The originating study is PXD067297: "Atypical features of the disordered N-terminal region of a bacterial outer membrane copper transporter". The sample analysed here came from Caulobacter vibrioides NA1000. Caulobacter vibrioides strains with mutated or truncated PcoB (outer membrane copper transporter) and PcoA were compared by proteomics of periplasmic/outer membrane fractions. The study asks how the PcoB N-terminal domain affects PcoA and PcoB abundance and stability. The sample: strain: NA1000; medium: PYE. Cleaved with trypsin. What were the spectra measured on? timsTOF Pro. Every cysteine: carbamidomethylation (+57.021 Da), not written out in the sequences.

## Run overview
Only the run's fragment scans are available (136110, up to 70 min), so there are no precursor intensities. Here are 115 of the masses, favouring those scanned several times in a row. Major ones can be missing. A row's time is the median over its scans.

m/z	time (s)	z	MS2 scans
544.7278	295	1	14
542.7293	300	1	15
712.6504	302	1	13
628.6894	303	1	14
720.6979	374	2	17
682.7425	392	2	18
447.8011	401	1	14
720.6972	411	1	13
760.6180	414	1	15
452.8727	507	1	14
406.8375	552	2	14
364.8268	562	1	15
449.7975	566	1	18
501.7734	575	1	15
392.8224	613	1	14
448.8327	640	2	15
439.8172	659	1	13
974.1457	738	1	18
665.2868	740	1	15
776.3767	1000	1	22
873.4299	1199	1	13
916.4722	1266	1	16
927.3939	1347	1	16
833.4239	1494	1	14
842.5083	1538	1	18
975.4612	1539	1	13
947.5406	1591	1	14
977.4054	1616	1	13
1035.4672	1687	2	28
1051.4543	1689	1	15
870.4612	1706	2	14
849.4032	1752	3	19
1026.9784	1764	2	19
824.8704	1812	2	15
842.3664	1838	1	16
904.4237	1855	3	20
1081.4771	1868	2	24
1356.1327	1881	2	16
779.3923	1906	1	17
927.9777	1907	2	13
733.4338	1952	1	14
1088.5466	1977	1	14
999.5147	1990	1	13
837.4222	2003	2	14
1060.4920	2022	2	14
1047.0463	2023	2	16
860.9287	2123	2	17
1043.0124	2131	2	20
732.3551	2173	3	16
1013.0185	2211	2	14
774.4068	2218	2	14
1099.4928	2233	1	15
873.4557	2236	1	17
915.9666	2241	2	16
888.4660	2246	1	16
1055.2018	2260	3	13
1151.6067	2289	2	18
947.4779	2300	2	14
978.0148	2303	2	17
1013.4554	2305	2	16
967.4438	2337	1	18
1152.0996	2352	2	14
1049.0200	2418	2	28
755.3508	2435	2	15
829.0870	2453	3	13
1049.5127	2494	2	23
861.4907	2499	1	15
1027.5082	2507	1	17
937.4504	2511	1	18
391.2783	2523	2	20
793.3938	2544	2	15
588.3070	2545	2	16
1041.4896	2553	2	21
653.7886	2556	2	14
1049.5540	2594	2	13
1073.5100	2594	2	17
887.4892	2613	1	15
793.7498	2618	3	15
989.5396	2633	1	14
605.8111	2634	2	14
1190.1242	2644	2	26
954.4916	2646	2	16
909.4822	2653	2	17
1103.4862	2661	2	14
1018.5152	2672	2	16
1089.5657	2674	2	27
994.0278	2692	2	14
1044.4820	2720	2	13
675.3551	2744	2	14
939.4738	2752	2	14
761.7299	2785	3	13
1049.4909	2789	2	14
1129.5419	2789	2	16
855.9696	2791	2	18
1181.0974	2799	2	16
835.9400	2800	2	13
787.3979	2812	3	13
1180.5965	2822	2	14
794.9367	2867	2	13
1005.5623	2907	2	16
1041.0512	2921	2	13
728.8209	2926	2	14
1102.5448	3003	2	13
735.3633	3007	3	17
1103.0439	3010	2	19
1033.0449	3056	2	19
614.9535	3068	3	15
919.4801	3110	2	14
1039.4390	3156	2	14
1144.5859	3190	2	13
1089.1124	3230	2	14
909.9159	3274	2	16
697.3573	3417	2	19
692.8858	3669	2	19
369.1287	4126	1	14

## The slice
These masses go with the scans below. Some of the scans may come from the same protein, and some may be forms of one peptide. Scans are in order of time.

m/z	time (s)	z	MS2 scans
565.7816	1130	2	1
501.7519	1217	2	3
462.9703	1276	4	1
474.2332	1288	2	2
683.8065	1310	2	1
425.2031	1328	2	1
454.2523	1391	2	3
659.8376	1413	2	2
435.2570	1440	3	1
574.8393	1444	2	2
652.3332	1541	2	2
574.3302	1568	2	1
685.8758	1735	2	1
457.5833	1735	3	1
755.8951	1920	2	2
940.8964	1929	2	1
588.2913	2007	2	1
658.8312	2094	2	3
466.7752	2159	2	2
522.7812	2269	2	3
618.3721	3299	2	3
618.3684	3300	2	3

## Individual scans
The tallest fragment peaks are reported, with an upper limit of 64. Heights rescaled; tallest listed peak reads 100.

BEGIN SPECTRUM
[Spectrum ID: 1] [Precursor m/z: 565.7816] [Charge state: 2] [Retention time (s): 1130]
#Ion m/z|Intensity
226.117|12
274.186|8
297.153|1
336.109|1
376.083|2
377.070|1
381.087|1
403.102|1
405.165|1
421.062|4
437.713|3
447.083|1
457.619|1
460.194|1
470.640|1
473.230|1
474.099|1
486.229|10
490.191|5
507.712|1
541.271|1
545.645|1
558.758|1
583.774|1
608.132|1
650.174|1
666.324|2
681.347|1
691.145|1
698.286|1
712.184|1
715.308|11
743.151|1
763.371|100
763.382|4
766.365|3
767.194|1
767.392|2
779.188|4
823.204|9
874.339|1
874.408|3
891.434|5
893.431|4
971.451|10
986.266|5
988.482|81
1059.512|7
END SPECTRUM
Peak assignments: y6 763.37 | y8 988.48 | internal PQ 226.12 | y8-NH3 971.45 | y4-NH3 486.23 | y2 274.19 | y9 1059.51 | internal PYND 490.19 | y7 891.43 | y7-NH3 874.41 | y7-NH3 2+ 437.71 | y5 666.32 | internal APQ 297.15
Putative peptide: AAPQPYNDVR (very strong)
Source protein: Uncharacterized protein (CCNA_02436, A0A0H3CC34)

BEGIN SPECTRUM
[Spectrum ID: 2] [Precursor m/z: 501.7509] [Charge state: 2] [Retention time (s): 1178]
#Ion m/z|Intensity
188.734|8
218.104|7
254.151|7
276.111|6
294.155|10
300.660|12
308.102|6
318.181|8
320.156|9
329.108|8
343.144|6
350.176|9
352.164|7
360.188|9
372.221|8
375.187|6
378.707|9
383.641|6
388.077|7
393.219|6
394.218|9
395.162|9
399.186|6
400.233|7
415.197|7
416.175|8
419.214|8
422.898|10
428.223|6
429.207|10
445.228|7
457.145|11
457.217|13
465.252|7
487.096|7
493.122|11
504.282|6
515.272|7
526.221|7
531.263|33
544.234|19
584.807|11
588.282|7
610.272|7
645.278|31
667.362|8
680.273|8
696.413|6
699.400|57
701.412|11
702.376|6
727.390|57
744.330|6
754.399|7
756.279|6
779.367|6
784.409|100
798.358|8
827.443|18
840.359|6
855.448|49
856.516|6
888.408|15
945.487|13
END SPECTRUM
Peak assignments: b8 784.41 | b7 727.39 | b9 855.45 | b5 531.26 | y9 945.49 | b3-NH3 294.16 | b9-H2O 2+ 419.21 | internal PGYP 415.20 | internal PVG 254.15 | b9 2+ 428.22 | y4 375.19
Putative peptide: GRPGYPVGAE (very strong)
Source protein: Leucyl aminopeptidase (CCNA_03032, A0A0H3CDR6)

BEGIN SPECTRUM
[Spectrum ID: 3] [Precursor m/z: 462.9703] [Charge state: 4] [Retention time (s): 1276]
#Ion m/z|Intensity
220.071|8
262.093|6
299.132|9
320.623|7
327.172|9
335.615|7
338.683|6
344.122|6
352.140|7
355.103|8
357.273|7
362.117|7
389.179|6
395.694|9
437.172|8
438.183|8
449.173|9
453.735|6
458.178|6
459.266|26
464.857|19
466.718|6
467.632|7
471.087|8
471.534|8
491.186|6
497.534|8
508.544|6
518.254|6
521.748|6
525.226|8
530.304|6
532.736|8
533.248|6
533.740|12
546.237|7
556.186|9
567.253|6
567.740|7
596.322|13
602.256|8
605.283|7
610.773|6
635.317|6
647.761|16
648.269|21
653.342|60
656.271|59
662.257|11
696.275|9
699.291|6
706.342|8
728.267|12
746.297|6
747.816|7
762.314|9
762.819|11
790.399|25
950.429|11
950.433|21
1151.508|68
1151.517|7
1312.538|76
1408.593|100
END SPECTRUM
Peak assignments: y12 1408.59 | y10 1151.51 | y6 653.34 | y11 2+ 656.27 | y4 459.27 | y7 790.40 | y11-NH3 2+ isotope 648.27 | y8 950.43 | y11-NH3 2+ 647.76 | y5 596.32 | y13 2+ isotope 762.82 | y12-NH3 2+ 696.28 | y13 2+ 762.31 | y6 2+ 327.17 | y9 2+ 532.74 | y14 3+ 546.24 | y10-NH3 2+ 567.74 | y13 3+ 508.54 | y10-H2O 2+ 567.25
Putative peptide: LVLDPCSNCHGHGQVR (very strong)
Source protein: Chaperone protein DnaJ (dnaJ, P22305)

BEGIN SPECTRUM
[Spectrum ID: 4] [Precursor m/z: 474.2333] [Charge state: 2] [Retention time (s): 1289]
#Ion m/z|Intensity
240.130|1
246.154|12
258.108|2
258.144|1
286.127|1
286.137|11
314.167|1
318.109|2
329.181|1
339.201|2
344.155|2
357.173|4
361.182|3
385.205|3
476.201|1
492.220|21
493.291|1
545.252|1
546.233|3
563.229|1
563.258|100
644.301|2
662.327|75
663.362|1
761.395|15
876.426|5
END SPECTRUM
Peak assignments: y4 563.26 | y5 662.33 | b3 286.14 | y4-NH3 546.23 | b4 385.21 | a3 258.14 | y4-H2O 545.25
Putative peptide: EVGVSDWR (weak); or EGVVSDWR (very weak)
Source protein: E1-E2 cation pump ATPase fixI (fixI, A0A0H3C6P0), if the peptide is right

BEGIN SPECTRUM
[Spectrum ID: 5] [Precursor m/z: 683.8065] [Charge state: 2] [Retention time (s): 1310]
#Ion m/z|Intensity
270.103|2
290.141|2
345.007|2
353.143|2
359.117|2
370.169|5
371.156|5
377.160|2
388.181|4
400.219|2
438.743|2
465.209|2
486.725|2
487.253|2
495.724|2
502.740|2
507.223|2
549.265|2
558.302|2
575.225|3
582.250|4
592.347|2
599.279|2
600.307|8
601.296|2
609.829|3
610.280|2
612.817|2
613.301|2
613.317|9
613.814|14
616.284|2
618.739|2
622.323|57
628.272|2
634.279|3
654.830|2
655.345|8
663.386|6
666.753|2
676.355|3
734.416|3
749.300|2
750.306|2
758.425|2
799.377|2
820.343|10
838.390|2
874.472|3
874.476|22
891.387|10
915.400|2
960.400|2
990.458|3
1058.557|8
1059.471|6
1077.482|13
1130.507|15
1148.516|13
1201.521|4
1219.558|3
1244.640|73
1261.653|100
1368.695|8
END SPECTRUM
Peak assignments: b12-H2O 1130.51 | b11 1077.48 | b12 1148.52 | b8 820.34 | b9 891.39 | y7-H2O 600.31 | b11-H2O 1059.47 | b13-H2O 1201.52 | b6 634.28 | b10 990.46 | b13 1219.56 | b7 749.30 | y4 377.16 | b10-H2O 2+ 486.73 | b6-H2O 616.28 | b10 2+ 495.72 | b13 2+ 610.28
Putative peptide: KDFGGEDAAVSAAE (very strong)
Source protein: Uncharacterized protein (CCNA_02436, A0A0H3CC34)

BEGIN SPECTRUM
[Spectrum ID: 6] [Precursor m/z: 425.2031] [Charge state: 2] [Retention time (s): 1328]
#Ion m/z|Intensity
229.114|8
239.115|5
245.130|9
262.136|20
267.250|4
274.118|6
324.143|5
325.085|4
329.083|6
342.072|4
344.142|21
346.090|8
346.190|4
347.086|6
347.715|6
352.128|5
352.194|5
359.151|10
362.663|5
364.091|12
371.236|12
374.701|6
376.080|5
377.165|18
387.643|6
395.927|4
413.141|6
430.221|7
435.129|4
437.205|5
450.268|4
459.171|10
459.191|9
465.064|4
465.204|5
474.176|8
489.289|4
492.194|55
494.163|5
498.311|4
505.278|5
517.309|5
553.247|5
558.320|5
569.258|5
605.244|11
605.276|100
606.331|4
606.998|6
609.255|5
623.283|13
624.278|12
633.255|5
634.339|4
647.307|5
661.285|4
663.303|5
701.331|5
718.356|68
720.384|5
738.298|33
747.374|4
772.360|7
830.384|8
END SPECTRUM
Peak assignments: y5 605.28 | y6 718.36 | y4 492.19 | internal IDD 344.14 | y2 262.14 | y3 377.17 | y3-H2O 359.15 | internal IDDD 459.17 | b2 245.13 | y4-H2O 474.18 | y6-NH3 701.33
Putative peptide: MLIDDDK (very strong)
Source protein: Uncharacterized protein (CCNA_02436, A0A0H3CC34)

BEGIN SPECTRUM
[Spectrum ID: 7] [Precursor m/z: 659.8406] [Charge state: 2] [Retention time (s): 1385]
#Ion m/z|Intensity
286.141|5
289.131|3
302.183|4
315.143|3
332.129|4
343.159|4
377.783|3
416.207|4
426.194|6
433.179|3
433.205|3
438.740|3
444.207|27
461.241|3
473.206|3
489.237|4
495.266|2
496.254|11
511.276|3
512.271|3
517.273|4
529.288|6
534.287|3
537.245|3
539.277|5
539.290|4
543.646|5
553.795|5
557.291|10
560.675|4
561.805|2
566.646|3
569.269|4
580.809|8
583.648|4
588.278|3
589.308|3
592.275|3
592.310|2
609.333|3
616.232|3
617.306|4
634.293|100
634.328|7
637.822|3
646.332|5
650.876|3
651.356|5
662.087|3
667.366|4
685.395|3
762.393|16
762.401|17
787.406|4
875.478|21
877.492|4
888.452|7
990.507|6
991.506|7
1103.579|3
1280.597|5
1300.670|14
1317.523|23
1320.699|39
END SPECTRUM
Peak assignments: y6 634.29 | b5 444.21 | y8 875.48 | y7 762.39 | b6 557.29 | y11 2+ 580.81 | y9 isotope 991.51 | y9 990.51 | b5-H2O 426.19 | b6-H2O 539.28 | internal GLD 286.14 | internal GGLD 343.16 | b7-H2O 667.37 | b7 685.40 | y10 1103.58 | y2-NH3 289.13 | y5 537.25 | y4-NH3 433.18
Putative peptide: TGGLDIKPSSGMR (very strong)
Source protein: Leucyl aminopeptidase (CCNA_03032, A0A0H3CDR6)

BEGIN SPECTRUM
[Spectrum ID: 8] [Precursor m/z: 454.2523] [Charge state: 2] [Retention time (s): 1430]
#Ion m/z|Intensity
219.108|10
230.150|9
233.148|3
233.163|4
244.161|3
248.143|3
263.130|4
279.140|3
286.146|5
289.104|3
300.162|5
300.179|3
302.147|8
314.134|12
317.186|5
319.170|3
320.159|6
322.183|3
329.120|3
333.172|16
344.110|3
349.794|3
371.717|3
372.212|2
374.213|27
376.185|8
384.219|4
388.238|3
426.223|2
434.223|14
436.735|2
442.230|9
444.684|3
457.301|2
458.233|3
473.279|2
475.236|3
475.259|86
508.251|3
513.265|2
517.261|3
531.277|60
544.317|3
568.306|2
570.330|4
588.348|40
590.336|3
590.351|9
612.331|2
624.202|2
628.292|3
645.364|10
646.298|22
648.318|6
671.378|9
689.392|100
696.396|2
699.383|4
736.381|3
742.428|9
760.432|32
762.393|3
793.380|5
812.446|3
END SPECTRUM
Peak assignments: y7 689.39 | y5 475.26 | y6 588.35 | y8 760.43 | y4 374.21 | y7-H2O 671.38 | y8-H2O 742.43 | b3-H2O 302.15 | b3 320.16 | y3-NH3 300.16 | y6-H2O 570.33 | y5-NH3 458.23 | y8-H2O 2+ 371.72
Putative peptide: FATLTGAAR (very strong)
Source protein: Leucyl aminopeptidase (CCNA_03032, A0A0H3CDR6)

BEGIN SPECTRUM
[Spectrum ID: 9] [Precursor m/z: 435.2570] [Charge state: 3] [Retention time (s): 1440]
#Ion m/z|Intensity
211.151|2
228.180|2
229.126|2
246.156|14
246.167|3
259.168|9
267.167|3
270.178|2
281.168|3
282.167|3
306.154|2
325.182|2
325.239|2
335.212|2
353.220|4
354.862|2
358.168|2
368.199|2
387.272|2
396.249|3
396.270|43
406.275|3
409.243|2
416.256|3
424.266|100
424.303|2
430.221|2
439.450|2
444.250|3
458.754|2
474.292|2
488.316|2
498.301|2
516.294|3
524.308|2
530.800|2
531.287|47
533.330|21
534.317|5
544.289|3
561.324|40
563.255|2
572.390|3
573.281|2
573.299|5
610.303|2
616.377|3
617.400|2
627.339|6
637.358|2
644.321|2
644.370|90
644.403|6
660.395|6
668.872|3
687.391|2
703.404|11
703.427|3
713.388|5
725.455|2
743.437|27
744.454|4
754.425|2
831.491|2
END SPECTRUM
Peak assignments: b4 424.27 | y6 644.37 | y5 531.29 | a4 396.27 | b5 561.32 | y7 743.44 | a5 533.33 | y2 246.16 | y6-NH3 627.34 | b6 660.40 | b5 2+ 281.17 | a2 228.18 | y2-NH3 229.13 | internal PAH 306.15 | internal VLG 270.18
Putative peptide: RVPAHVLGLDAR (strong)
Source protein: PDZ domain family protein (CCNA_00150, A0A0H3C2W3)

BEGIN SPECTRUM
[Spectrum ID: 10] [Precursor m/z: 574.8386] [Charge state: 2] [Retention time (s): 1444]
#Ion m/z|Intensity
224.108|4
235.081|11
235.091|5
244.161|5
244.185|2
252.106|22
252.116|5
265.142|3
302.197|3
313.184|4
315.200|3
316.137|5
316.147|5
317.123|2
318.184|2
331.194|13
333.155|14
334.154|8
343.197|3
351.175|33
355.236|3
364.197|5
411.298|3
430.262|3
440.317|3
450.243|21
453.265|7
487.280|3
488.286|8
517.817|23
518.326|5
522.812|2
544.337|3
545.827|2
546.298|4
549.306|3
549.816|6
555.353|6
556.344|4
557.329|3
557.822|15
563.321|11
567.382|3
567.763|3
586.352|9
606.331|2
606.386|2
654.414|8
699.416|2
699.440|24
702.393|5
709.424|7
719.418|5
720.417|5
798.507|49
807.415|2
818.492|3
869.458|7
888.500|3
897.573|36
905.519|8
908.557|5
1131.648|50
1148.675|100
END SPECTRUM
Peak assignments: precursor 1148.68 | y8 798.51 | y9 897.57 | b3 351.18 | y7 699.44 | y10 2+ 517.82 | b2 252.11 | b4 450.24 | y3 331.19 | b5 563.32 | b2-NH3 235.08 | y6 586.35 | b3-NH3 334.15 | b9 905.52 | b9 2+ 453.27 | b7 719.42 | y2 244.16 | b7-NH3 702.39 | y3-H2O 313.18 | b5-NH3 546.30 | y5 487.28 | b8 818.49 | b9-NH3 888.50 | y4 430.26 | internal VGVS 343.20
Putative peptide: NHVVIVGVSPK (very strong)
Source protein: PDZ domain family protein (CCNA_00150, A0A0H3C2W3)

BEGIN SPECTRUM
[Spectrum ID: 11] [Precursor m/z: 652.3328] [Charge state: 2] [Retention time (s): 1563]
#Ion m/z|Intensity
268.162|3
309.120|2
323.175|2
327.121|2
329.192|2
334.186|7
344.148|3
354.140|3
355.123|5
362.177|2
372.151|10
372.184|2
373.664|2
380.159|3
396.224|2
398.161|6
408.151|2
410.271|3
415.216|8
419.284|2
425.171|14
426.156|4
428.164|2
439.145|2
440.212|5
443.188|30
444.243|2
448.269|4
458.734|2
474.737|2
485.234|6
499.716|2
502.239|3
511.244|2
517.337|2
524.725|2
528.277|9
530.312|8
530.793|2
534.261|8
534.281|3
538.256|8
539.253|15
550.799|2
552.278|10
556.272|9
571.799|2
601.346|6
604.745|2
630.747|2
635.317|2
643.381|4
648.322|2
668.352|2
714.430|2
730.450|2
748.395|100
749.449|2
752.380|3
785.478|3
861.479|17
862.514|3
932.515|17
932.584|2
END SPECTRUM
Peak assignments: y7 748.40 | b5 443.19 | y8 861.48 | y9 932.52 | b5-H2O 425.17 | b4 372.15 | y5 552.28 | a6 528.28 | b6 556.27 | y4 415.22 | b6-H2O 538.26 | y5-H2O 534.26 | internal PVH 334.19 | internal PVHPVA 601.35 | b10-NH3 2+ 485.23 | b4-NH3 355.12 | b5-NH3 426.16 | b4-H2O 354.14 | b11-H2O 2+ 534.28 | internal PVA 268.16 | b7-H2O 635.32 | y10 2+ 530.79
Putative peptide: ADGQAIPVHPVAE (very strong)
Source protein: Leucyl aminopeptidase (CCNA_03032, A0A0H3CDR6)

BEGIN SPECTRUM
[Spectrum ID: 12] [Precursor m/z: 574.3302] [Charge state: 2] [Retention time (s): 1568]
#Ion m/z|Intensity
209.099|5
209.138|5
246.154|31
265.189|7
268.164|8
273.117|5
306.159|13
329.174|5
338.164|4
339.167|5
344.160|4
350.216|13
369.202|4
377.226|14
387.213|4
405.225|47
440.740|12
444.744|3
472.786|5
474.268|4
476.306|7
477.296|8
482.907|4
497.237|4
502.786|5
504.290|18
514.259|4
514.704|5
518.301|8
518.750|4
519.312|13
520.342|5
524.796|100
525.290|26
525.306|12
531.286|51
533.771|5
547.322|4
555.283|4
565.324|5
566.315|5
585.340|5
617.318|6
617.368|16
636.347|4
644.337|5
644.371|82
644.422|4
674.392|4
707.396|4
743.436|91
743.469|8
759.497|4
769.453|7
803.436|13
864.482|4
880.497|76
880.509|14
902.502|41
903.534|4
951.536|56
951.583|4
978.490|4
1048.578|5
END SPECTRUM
Compared with scan 9, the neutral mass is about 156.10 Da lighter. Recurring here: that scan's y2, y5, y6 and y7. Shifted by that mass: scan 9's b4 to 268.16 (b3 here), b5 to 405.23 (b4 here), b6 to 504.29 (b5 here).
Peak assignments: y10 2+ 524.80 | y7 743.44 | y6 644.37 | y8 880.50 | y9 951.54 | y5 531.29 | b4 405.23 | b9 902.50 | y2 246.15 | b5 504.29 | b6 617.37 | a4 377.23 | internal HVL 350.22 | internal PAHVL 518.30 | b3 268.16 | b8-H2O 769.45 | precursor-H2O 2+ 565.32 | y10 1048.58 | y3-NH3 344.16 | y5-NH3 514.26 | b7 674.39 | y4 474.27 | b4-H2O 387.21
Putative peptide: VPAHVLGLDAR (very strong)
Source protein: PDZ domain family protein (CCNA_00150, A0A0H3C2W3)

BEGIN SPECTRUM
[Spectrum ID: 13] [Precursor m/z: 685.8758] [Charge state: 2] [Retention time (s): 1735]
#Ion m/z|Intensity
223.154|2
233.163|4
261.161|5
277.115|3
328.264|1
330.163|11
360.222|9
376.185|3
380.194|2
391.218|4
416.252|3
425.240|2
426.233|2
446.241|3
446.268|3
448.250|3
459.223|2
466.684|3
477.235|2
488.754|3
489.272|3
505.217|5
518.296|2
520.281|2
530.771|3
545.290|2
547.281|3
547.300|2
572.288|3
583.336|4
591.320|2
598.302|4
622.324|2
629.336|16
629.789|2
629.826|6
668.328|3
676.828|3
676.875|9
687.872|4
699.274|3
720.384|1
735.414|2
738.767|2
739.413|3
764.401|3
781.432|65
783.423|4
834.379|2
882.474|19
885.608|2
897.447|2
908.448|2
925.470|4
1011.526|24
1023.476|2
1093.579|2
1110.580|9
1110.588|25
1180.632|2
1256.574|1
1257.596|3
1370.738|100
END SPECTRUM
Peak assignments: precursor 1370.74 | y7 781.43 | y10 1110.59 | y9 1011.53 | y8 882.47 | y11 2+ 629.34 | b3 360.22 | precursor-H2O 2+ 676.88 | b2 261.16 | y5 583.34 | a2 233.16 | b8 925.47 | y7 2+ 391.22 | y10-NH3 2+ 547.28 | y7-NH3 764.40 | y4 446.27 | b4 489.27 | internal FVE 376.19 | y10-NH3 1093.58 | internal FVET 477.24
Putative peptide: LFVETPTHLSAR (very strong)
Source protein: Chaperone protein DnaJ (dnaJ, P22305)

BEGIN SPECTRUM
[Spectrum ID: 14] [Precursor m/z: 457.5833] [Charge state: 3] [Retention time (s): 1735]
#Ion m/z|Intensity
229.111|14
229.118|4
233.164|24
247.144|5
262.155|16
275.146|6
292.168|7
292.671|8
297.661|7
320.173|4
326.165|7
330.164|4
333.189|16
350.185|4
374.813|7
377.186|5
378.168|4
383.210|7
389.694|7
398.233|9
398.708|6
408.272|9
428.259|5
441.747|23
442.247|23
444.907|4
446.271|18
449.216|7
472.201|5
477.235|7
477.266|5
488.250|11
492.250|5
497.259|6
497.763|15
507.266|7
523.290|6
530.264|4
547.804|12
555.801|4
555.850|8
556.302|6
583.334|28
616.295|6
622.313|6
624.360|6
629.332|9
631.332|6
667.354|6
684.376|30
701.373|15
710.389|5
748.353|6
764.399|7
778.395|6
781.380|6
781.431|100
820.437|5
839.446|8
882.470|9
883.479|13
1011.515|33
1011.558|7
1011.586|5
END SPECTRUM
The same neutral mass as scan 13, in a different charge state and at about the same time. Recurring here: that scan's y4, y5, y7, y8, y9 and y11 2+.
Peak assignments: y7 781.43 | y9 1011.52 | y6 684.38 | y5 583.33 | a2 233.16 | y8 2+ 441.75 | y8 2+ isotope 442.25 | y4 446.27 | y3 333.19 | y8 882.47 | y11 2+ 629.33 | y7-NH3 764.40 | y5 2+ 292.17 | internal FVET 477.24 | y9-H2O 2+ 497.26 | y6-NH3 667.35 | y10 2+ isotope 556.30 | internal FV 247.14 | y4-H2O 428.26 | internal VET 330.16 | y10 2+ 555.80 | internal VE 229.12
Putative peptide: LFVETPTHLSAR (very strong)
Source protein: Chaperone protein DnaJ (dnaJ, P22305)

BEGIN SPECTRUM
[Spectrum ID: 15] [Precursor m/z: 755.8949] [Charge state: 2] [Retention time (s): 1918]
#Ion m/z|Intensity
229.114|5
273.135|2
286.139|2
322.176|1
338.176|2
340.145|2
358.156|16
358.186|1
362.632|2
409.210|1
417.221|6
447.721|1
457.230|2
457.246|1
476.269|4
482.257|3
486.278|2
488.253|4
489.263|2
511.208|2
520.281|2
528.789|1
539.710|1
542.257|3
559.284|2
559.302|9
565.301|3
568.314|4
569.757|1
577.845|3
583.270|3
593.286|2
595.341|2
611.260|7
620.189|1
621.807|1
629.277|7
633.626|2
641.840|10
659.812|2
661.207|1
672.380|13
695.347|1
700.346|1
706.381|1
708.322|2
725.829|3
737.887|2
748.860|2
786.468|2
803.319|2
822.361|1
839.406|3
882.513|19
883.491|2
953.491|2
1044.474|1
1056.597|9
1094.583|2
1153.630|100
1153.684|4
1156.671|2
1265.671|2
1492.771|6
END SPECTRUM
Peak assignments: y13 1153.63 | y10 882.51 | b3 358.16 | y8 672.38 | y14 2+ 641.84 | y7 559.30 | y12 1056.60 | b6-H2O 611.26 | b6 629.28 | y5 417.22 | b2 229.11 | y13-H2O 2+ 568.31 | y6 488.25 | y11-H2O 2+ 476.27 | internal PSSPI 482.26 | b8 839.41 | internal PSSPII 595.34 | b11 1094.58 | y14-NH3 1265.67 | y12-NH3 2+ 520.28 | b7-H2O 708.32 | b3-H2O 340.15 | y12 2+ 528.79
Putative peptide: DLEPSSPIIAAGAGGR (very strong)
Source protein: PDZ domain family protein (CCNA_00150, A0A0H3C2W3)

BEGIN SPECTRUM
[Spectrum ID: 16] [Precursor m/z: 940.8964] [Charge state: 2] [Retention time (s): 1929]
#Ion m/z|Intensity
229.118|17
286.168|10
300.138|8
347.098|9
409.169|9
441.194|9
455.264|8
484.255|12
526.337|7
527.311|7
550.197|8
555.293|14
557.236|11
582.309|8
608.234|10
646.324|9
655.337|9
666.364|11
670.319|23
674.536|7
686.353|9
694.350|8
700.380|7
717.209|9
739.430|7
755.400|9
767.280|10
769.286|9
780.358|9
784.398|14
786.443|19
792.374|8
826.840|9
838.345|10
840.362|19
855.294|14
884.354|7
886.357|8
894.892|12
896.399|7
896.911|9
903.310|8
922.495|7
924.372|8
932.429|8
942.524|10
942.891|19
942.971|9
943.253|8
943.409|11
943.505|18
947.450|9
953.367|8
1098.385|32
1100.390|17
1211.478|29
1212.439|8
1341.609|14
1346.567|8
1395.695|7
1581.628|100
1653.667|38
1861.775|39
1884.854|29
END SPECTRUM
Peak assignments: y14 1581.63 | y10 1098.39 | y11 1211.48 | b6 670.32 | b2 229.12 | y7 855.29 | internal PCLL 484.26 | b5 557.24 | y5 608.23 | y15 2+ 826.84 | y16 2+ 884.35
Putative peptide: IDAPCLLGGESCDGECK (very strong)
Source protein: Chaperone protein DnaJ (dnaJ, P22305)

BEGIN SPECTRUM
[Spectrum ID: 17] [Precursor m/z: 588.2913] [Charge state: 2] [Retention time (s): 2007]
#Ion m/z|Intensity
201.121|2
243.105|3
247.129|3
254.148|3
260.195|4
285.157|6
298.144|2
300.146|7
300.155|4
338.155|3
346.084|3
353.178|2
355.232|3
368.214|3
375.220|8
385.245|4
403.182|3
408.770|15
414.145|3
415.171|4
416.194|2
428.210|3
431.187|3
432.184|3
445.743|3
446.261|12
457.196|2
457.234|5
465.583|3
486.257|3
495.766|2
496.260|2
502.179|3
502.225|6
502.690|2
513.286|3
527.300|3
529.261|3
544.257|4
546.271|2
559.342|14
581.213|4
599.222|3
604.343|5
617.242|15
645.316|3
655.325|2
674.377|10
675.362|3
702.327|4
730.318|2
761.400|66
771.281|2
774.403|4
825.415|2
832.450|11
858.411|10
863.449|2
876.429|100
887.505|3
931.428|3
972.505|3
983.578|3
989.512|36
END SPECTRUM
Peak assignments: y8 876.43 | y7 761.40 | y9 989.51 | b6 617.24 | y5 559.34 | y4 446.26 | y6 674.38 | y8-H2O 858.41 | y3 375.22 | a7 702.33 | y2 260.20 | b3 300.16 | y9-H2O 2+ 486.26 | b6-H2O 599.22 | y9-NH3 972.51 | b7 730.32
Putative peptide: DALDSDIADLK (very strong)
Source protein: Leucyl aminopeptidase (CCNA_03032, A0A0H3CDR6)

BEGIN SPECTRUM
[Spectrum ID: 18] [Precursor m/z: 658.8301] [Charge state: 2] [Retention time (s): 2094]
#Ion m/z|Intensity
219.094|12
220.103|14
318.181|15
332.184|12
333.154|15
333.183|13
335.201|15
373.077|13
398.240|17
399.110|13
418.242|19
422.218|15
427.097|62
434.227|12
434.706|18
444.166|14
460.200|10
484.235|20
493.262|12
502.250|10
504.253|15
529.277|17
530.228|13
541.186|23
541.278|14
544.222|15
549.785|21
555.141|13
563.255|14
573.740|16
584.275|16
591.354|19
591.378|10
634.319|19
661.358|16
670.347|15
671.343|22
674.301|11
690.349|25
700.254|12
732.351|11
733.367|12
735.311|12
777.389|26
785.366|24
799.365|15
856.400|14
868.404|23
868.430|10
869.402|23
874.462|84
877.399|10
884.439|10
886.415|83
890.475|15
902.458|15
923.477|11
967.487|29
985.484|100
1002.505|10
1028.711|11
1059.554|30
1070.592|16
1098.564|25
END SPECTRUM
Peak assignments: b10 985.48 | b9 886.42 | b10-H2O 967.49 | b11 1098.56 | b8 785.37 | b9-H2O 868.40 | b9-H2O isotope 869.40 | b7 670.35 | y2 219.09 | y3 332.18
Putative peptide: SPVITDGDTVLAE (moderate)
Source protein: glutathione transferase (CCNA_02936, A0A0H3CAC6), if the peptide is right

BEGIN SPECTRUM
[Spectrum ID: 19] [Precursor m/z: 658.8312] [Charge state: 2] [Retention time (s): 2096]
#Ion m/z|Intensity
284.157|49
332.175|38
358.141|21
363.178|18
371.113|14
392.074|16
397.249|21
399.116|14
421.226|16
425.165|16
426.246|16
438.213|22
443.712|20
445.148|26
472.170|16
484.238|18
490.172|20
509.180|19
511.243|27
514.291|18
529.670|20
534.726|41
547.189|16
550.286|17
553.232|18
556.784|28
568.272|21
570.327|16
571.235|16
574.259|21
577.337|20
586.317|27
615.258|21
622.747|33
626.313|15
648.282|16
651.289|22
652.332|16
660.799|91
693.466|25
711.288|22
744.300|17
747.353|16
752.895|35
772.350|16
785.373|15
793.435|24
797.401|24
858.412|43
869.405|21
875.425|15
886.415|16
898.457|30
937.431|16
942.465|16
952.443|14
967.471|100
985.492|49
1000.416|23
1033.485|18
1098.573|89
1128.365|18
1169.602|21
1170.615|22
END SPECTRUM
Peak assignments: b10-H2O 967.47 | b11 1098.57 | b10 985.49 | b3 284.16 | b12 isotope 1170.62 | b4 397.25 | b12 1169.60 | y10 1033.49 | y5-H2O 514.29 | b7-H2O 652.33 | b9 886.42 | b8 785.37
Putative peptide: SPVITDGDTVLAE (very strong)
Source protein: glutathione transferase (CCNA_02936, A0A0H3CAC6)

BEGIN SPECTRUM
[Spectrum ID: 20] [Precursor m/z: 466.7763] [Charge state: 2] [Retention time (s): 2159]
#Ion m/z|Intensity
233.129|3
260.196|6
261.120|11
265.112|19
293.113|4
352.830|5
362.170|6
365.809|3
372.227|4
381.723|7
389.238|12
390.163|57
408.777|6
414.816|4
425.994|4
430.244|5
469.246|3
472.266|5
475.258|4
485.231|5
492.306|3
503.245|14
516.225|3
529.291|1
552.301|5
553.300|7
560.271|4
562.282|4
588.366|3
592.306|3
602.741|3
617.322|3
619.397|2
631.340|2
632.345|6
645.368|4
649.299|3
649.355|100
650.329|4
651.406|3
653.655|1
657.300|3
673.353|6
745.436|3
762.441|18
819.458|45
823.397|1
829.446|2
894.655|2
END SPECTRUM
Peak assignments: y5 649.36 | internal PYE 390.16 | y7 819.46 | y6 762.44 | internal LPYE 503.25 | y3 389.24 | y6 2+ 381.72 | y2 260.20 | b6 673.35 | y4 552.30 | internal YE 293.11 | y5-H2O 631.34
Putative peptide: LGLPYEIK (strong); or LGLPYELK (very weak)
Source protein: glutathione transferase (CCNA_02936, A0A0H3CAC6)

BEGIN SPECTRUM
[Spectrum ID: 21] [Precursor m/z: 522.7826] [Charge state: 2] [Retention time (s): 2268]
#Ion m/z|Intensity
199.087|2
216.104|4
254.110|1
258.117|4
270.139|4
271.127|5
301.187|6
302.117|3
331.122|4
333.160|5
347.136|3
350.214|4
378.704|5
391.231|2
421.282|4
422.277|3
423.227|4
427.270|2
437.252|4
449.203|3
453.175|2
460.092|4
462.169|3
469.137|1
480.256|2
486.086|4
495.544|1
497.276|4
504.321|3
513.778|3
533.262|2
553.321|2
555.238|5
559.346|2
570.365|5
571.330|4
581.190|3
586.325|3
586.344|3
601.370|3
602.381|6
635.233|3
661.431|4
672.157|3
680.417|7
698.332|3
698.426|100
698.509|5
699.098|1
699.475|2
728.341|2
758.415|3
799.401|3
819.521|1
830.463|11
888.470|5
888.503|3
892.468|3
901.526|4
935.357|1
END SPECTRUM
Peak assignments: y6 698.43 | y5 2+ 301.19 | internal PPLL 421.28 | y5 601.37 | precursor-H2O 2+ 513.78 | y4 504.32 | b4 347.14 | y3 391.23
Putative peptide: GSAMPPLLMK (weak)
Source protein: glutathione transferase (CCNA_02936, A0A0H3CAC6), if the peptide is right

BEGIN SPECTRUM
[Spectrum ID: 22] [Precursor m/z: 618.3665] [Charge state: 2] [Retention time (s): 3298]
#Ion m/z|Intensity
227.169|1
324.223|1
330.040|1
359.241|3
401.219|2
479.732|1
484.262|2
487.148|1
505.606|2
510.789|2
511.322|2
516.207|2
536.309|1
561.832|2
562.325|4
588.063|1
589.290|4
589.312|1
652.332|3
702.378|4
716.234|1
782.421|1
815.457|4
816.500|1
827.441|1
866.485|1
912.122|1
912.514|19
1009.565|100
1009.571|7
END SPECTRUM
Peak assignments: y9 1009.57 | y8 912.51 | y7 815.46 | y6 702.38 | y5 589.29 | y3 359.24 | y10 2+ 561.83 | b3 324.22 | internal PPILD 536.31
Putative peptide: LLPPILDDLAR (very strong)
Source protein: PDZ domain family protein (CCNA_00150, A0A0H3C2W3)

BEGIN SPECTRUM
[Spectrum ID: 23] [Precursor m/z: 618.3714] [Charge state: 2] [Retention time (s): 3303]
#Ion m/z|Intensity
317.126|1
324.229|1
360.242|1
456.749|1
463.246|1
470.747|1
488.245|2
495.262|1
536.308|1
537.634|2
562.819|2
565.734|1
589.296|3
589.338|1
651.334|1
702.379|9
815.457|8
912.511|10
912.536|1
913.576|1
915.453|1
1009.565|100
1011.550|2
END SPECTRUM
Same precursor as scan 22 and at about the same time. Shared peaks include that scan's b3, y5, y6, y7, y8 and y9.
Peak assignments: y9 1009.57 | y8 912.51 | y6 702.38 | y7 815.46 | y5 589.30 | internal PPILD 536.31 | internal PPILDD 651.33 | b3 324.23
Putative peptide: LLPPILDDLAR (very strong)
Source protein: PDZ domain family protein (CCNA_00150, A0A0H3C2W3)

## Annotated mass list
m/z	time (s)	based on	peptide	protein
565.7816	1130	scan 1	AAPQPYNDVR	Uncharacterized protein (A0A0H3CC34)
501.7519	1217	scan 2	GRPGYPVGAE	Leucyl aminopeptidase (A0A0H3CDR6)
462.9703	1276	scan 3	LVLDPCSNCHGHGQVR	dnaJ
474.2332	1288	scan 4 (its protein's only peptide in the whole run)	EVGVSDWR (only a guess)	fixI, if the peptide is right (rests on one peptide)
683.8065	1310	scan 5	KDFGGEDAAVSAAE	Uncharacterized protein (A0A0H3CC34)
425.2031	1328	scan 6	MLIDDDK	Uncharacterized protein (A0A0H3CC34)
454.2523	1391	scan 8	FATLTGAAR	Leucyl aminopeptidase (A0A0H3CDR6)
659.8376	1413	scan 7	TGGLDIKPSSGMR	Leucyl aminopeptidase (A0A0H3CDR6)
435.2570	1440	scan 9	RVPAHVLGLDAR	PDZ domain family protein (A0A0H3C2W3)
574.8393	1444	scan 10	NHVVIVGVSPK	PDZ domain family protein (A0A0H3C2W3)
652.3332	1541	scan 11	ADGQAIPVHPVAE	Leucyl aminopeptidase (A0A0H3CDR6)
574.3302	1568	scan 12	VPAHVLGLDAR	PDZ domain family protein (A0A0H3C2W3)
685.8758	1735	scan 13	LFVETPTHLSAR	dnaJ
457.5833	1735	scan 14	LFVETPTHLSAR	dnaJ
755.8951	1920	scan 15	DLEPSSPIIAAGAGGR	PDZ domain family protein (A0A0H3C2W3)
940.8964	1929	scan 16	IDAPCLLGGESCDGECK	dnaJ
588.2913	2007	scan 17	DALDSDIADLK	Leucyl aminopeptidase (A0A0H3CDR6)
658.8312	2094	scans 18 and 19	SPVITDGDTVLAE	glutathione transferase (A0A0H3CAC6)
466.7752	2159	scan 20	LGLPYEIK	glutathione transferase (A0A0H3CAC6)
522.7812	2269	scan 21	GSAMPPLLMK (only a guess)	glutathione transferase (A0A0H3CAC6), if the peptide is right
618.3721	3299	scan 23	LLPPILDDLAR	PDZ domain family protein (A0A0H3C2W3)
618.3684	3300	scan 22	LLPPILDDLAR	PDZ domain family protein (A0A0H3C2W3)

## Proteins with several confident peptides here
- Scans 1, 5 and 6: 3 peptides of Uncharacterized protein (CCNA_02436, A0A0H3CC34). These scans cover residues 1-7 and 31-54 of its 149 residues.
- Scans 2, 7, 8, 11 and 17: 5 peptides of Leucyl aminopeptidase (CCNA_03032, A0A0H3CDR6). These scans cover residues 12-24, 238-250, 339-347, 390-400 and 440-449 of its 466 residues.
- Scans 3, 13, 14 and 16: 3 peptides of Chaperone protein DnaJ (dnaJ, P22305). These scans cover residues 196-211, 284-300 and 337-348 of its 385 residues.
- Scans 9, 10, 12, 15, 22 and 23: 5 peptides of PDZ domain family protein (CCNA_00150, A0A0H3C2W3). These scans cover residues 88-99, 123-138, 213-223 and 243-253 of its 325 residues.
- Scans 19 and 20: 2 peptides of glutathione transferase (CCNA_02936, A0A0H3CAC6). These scans cover residues 22-29 and 53-65 of its 220 residues. Scans 18 and 21 may belong here too.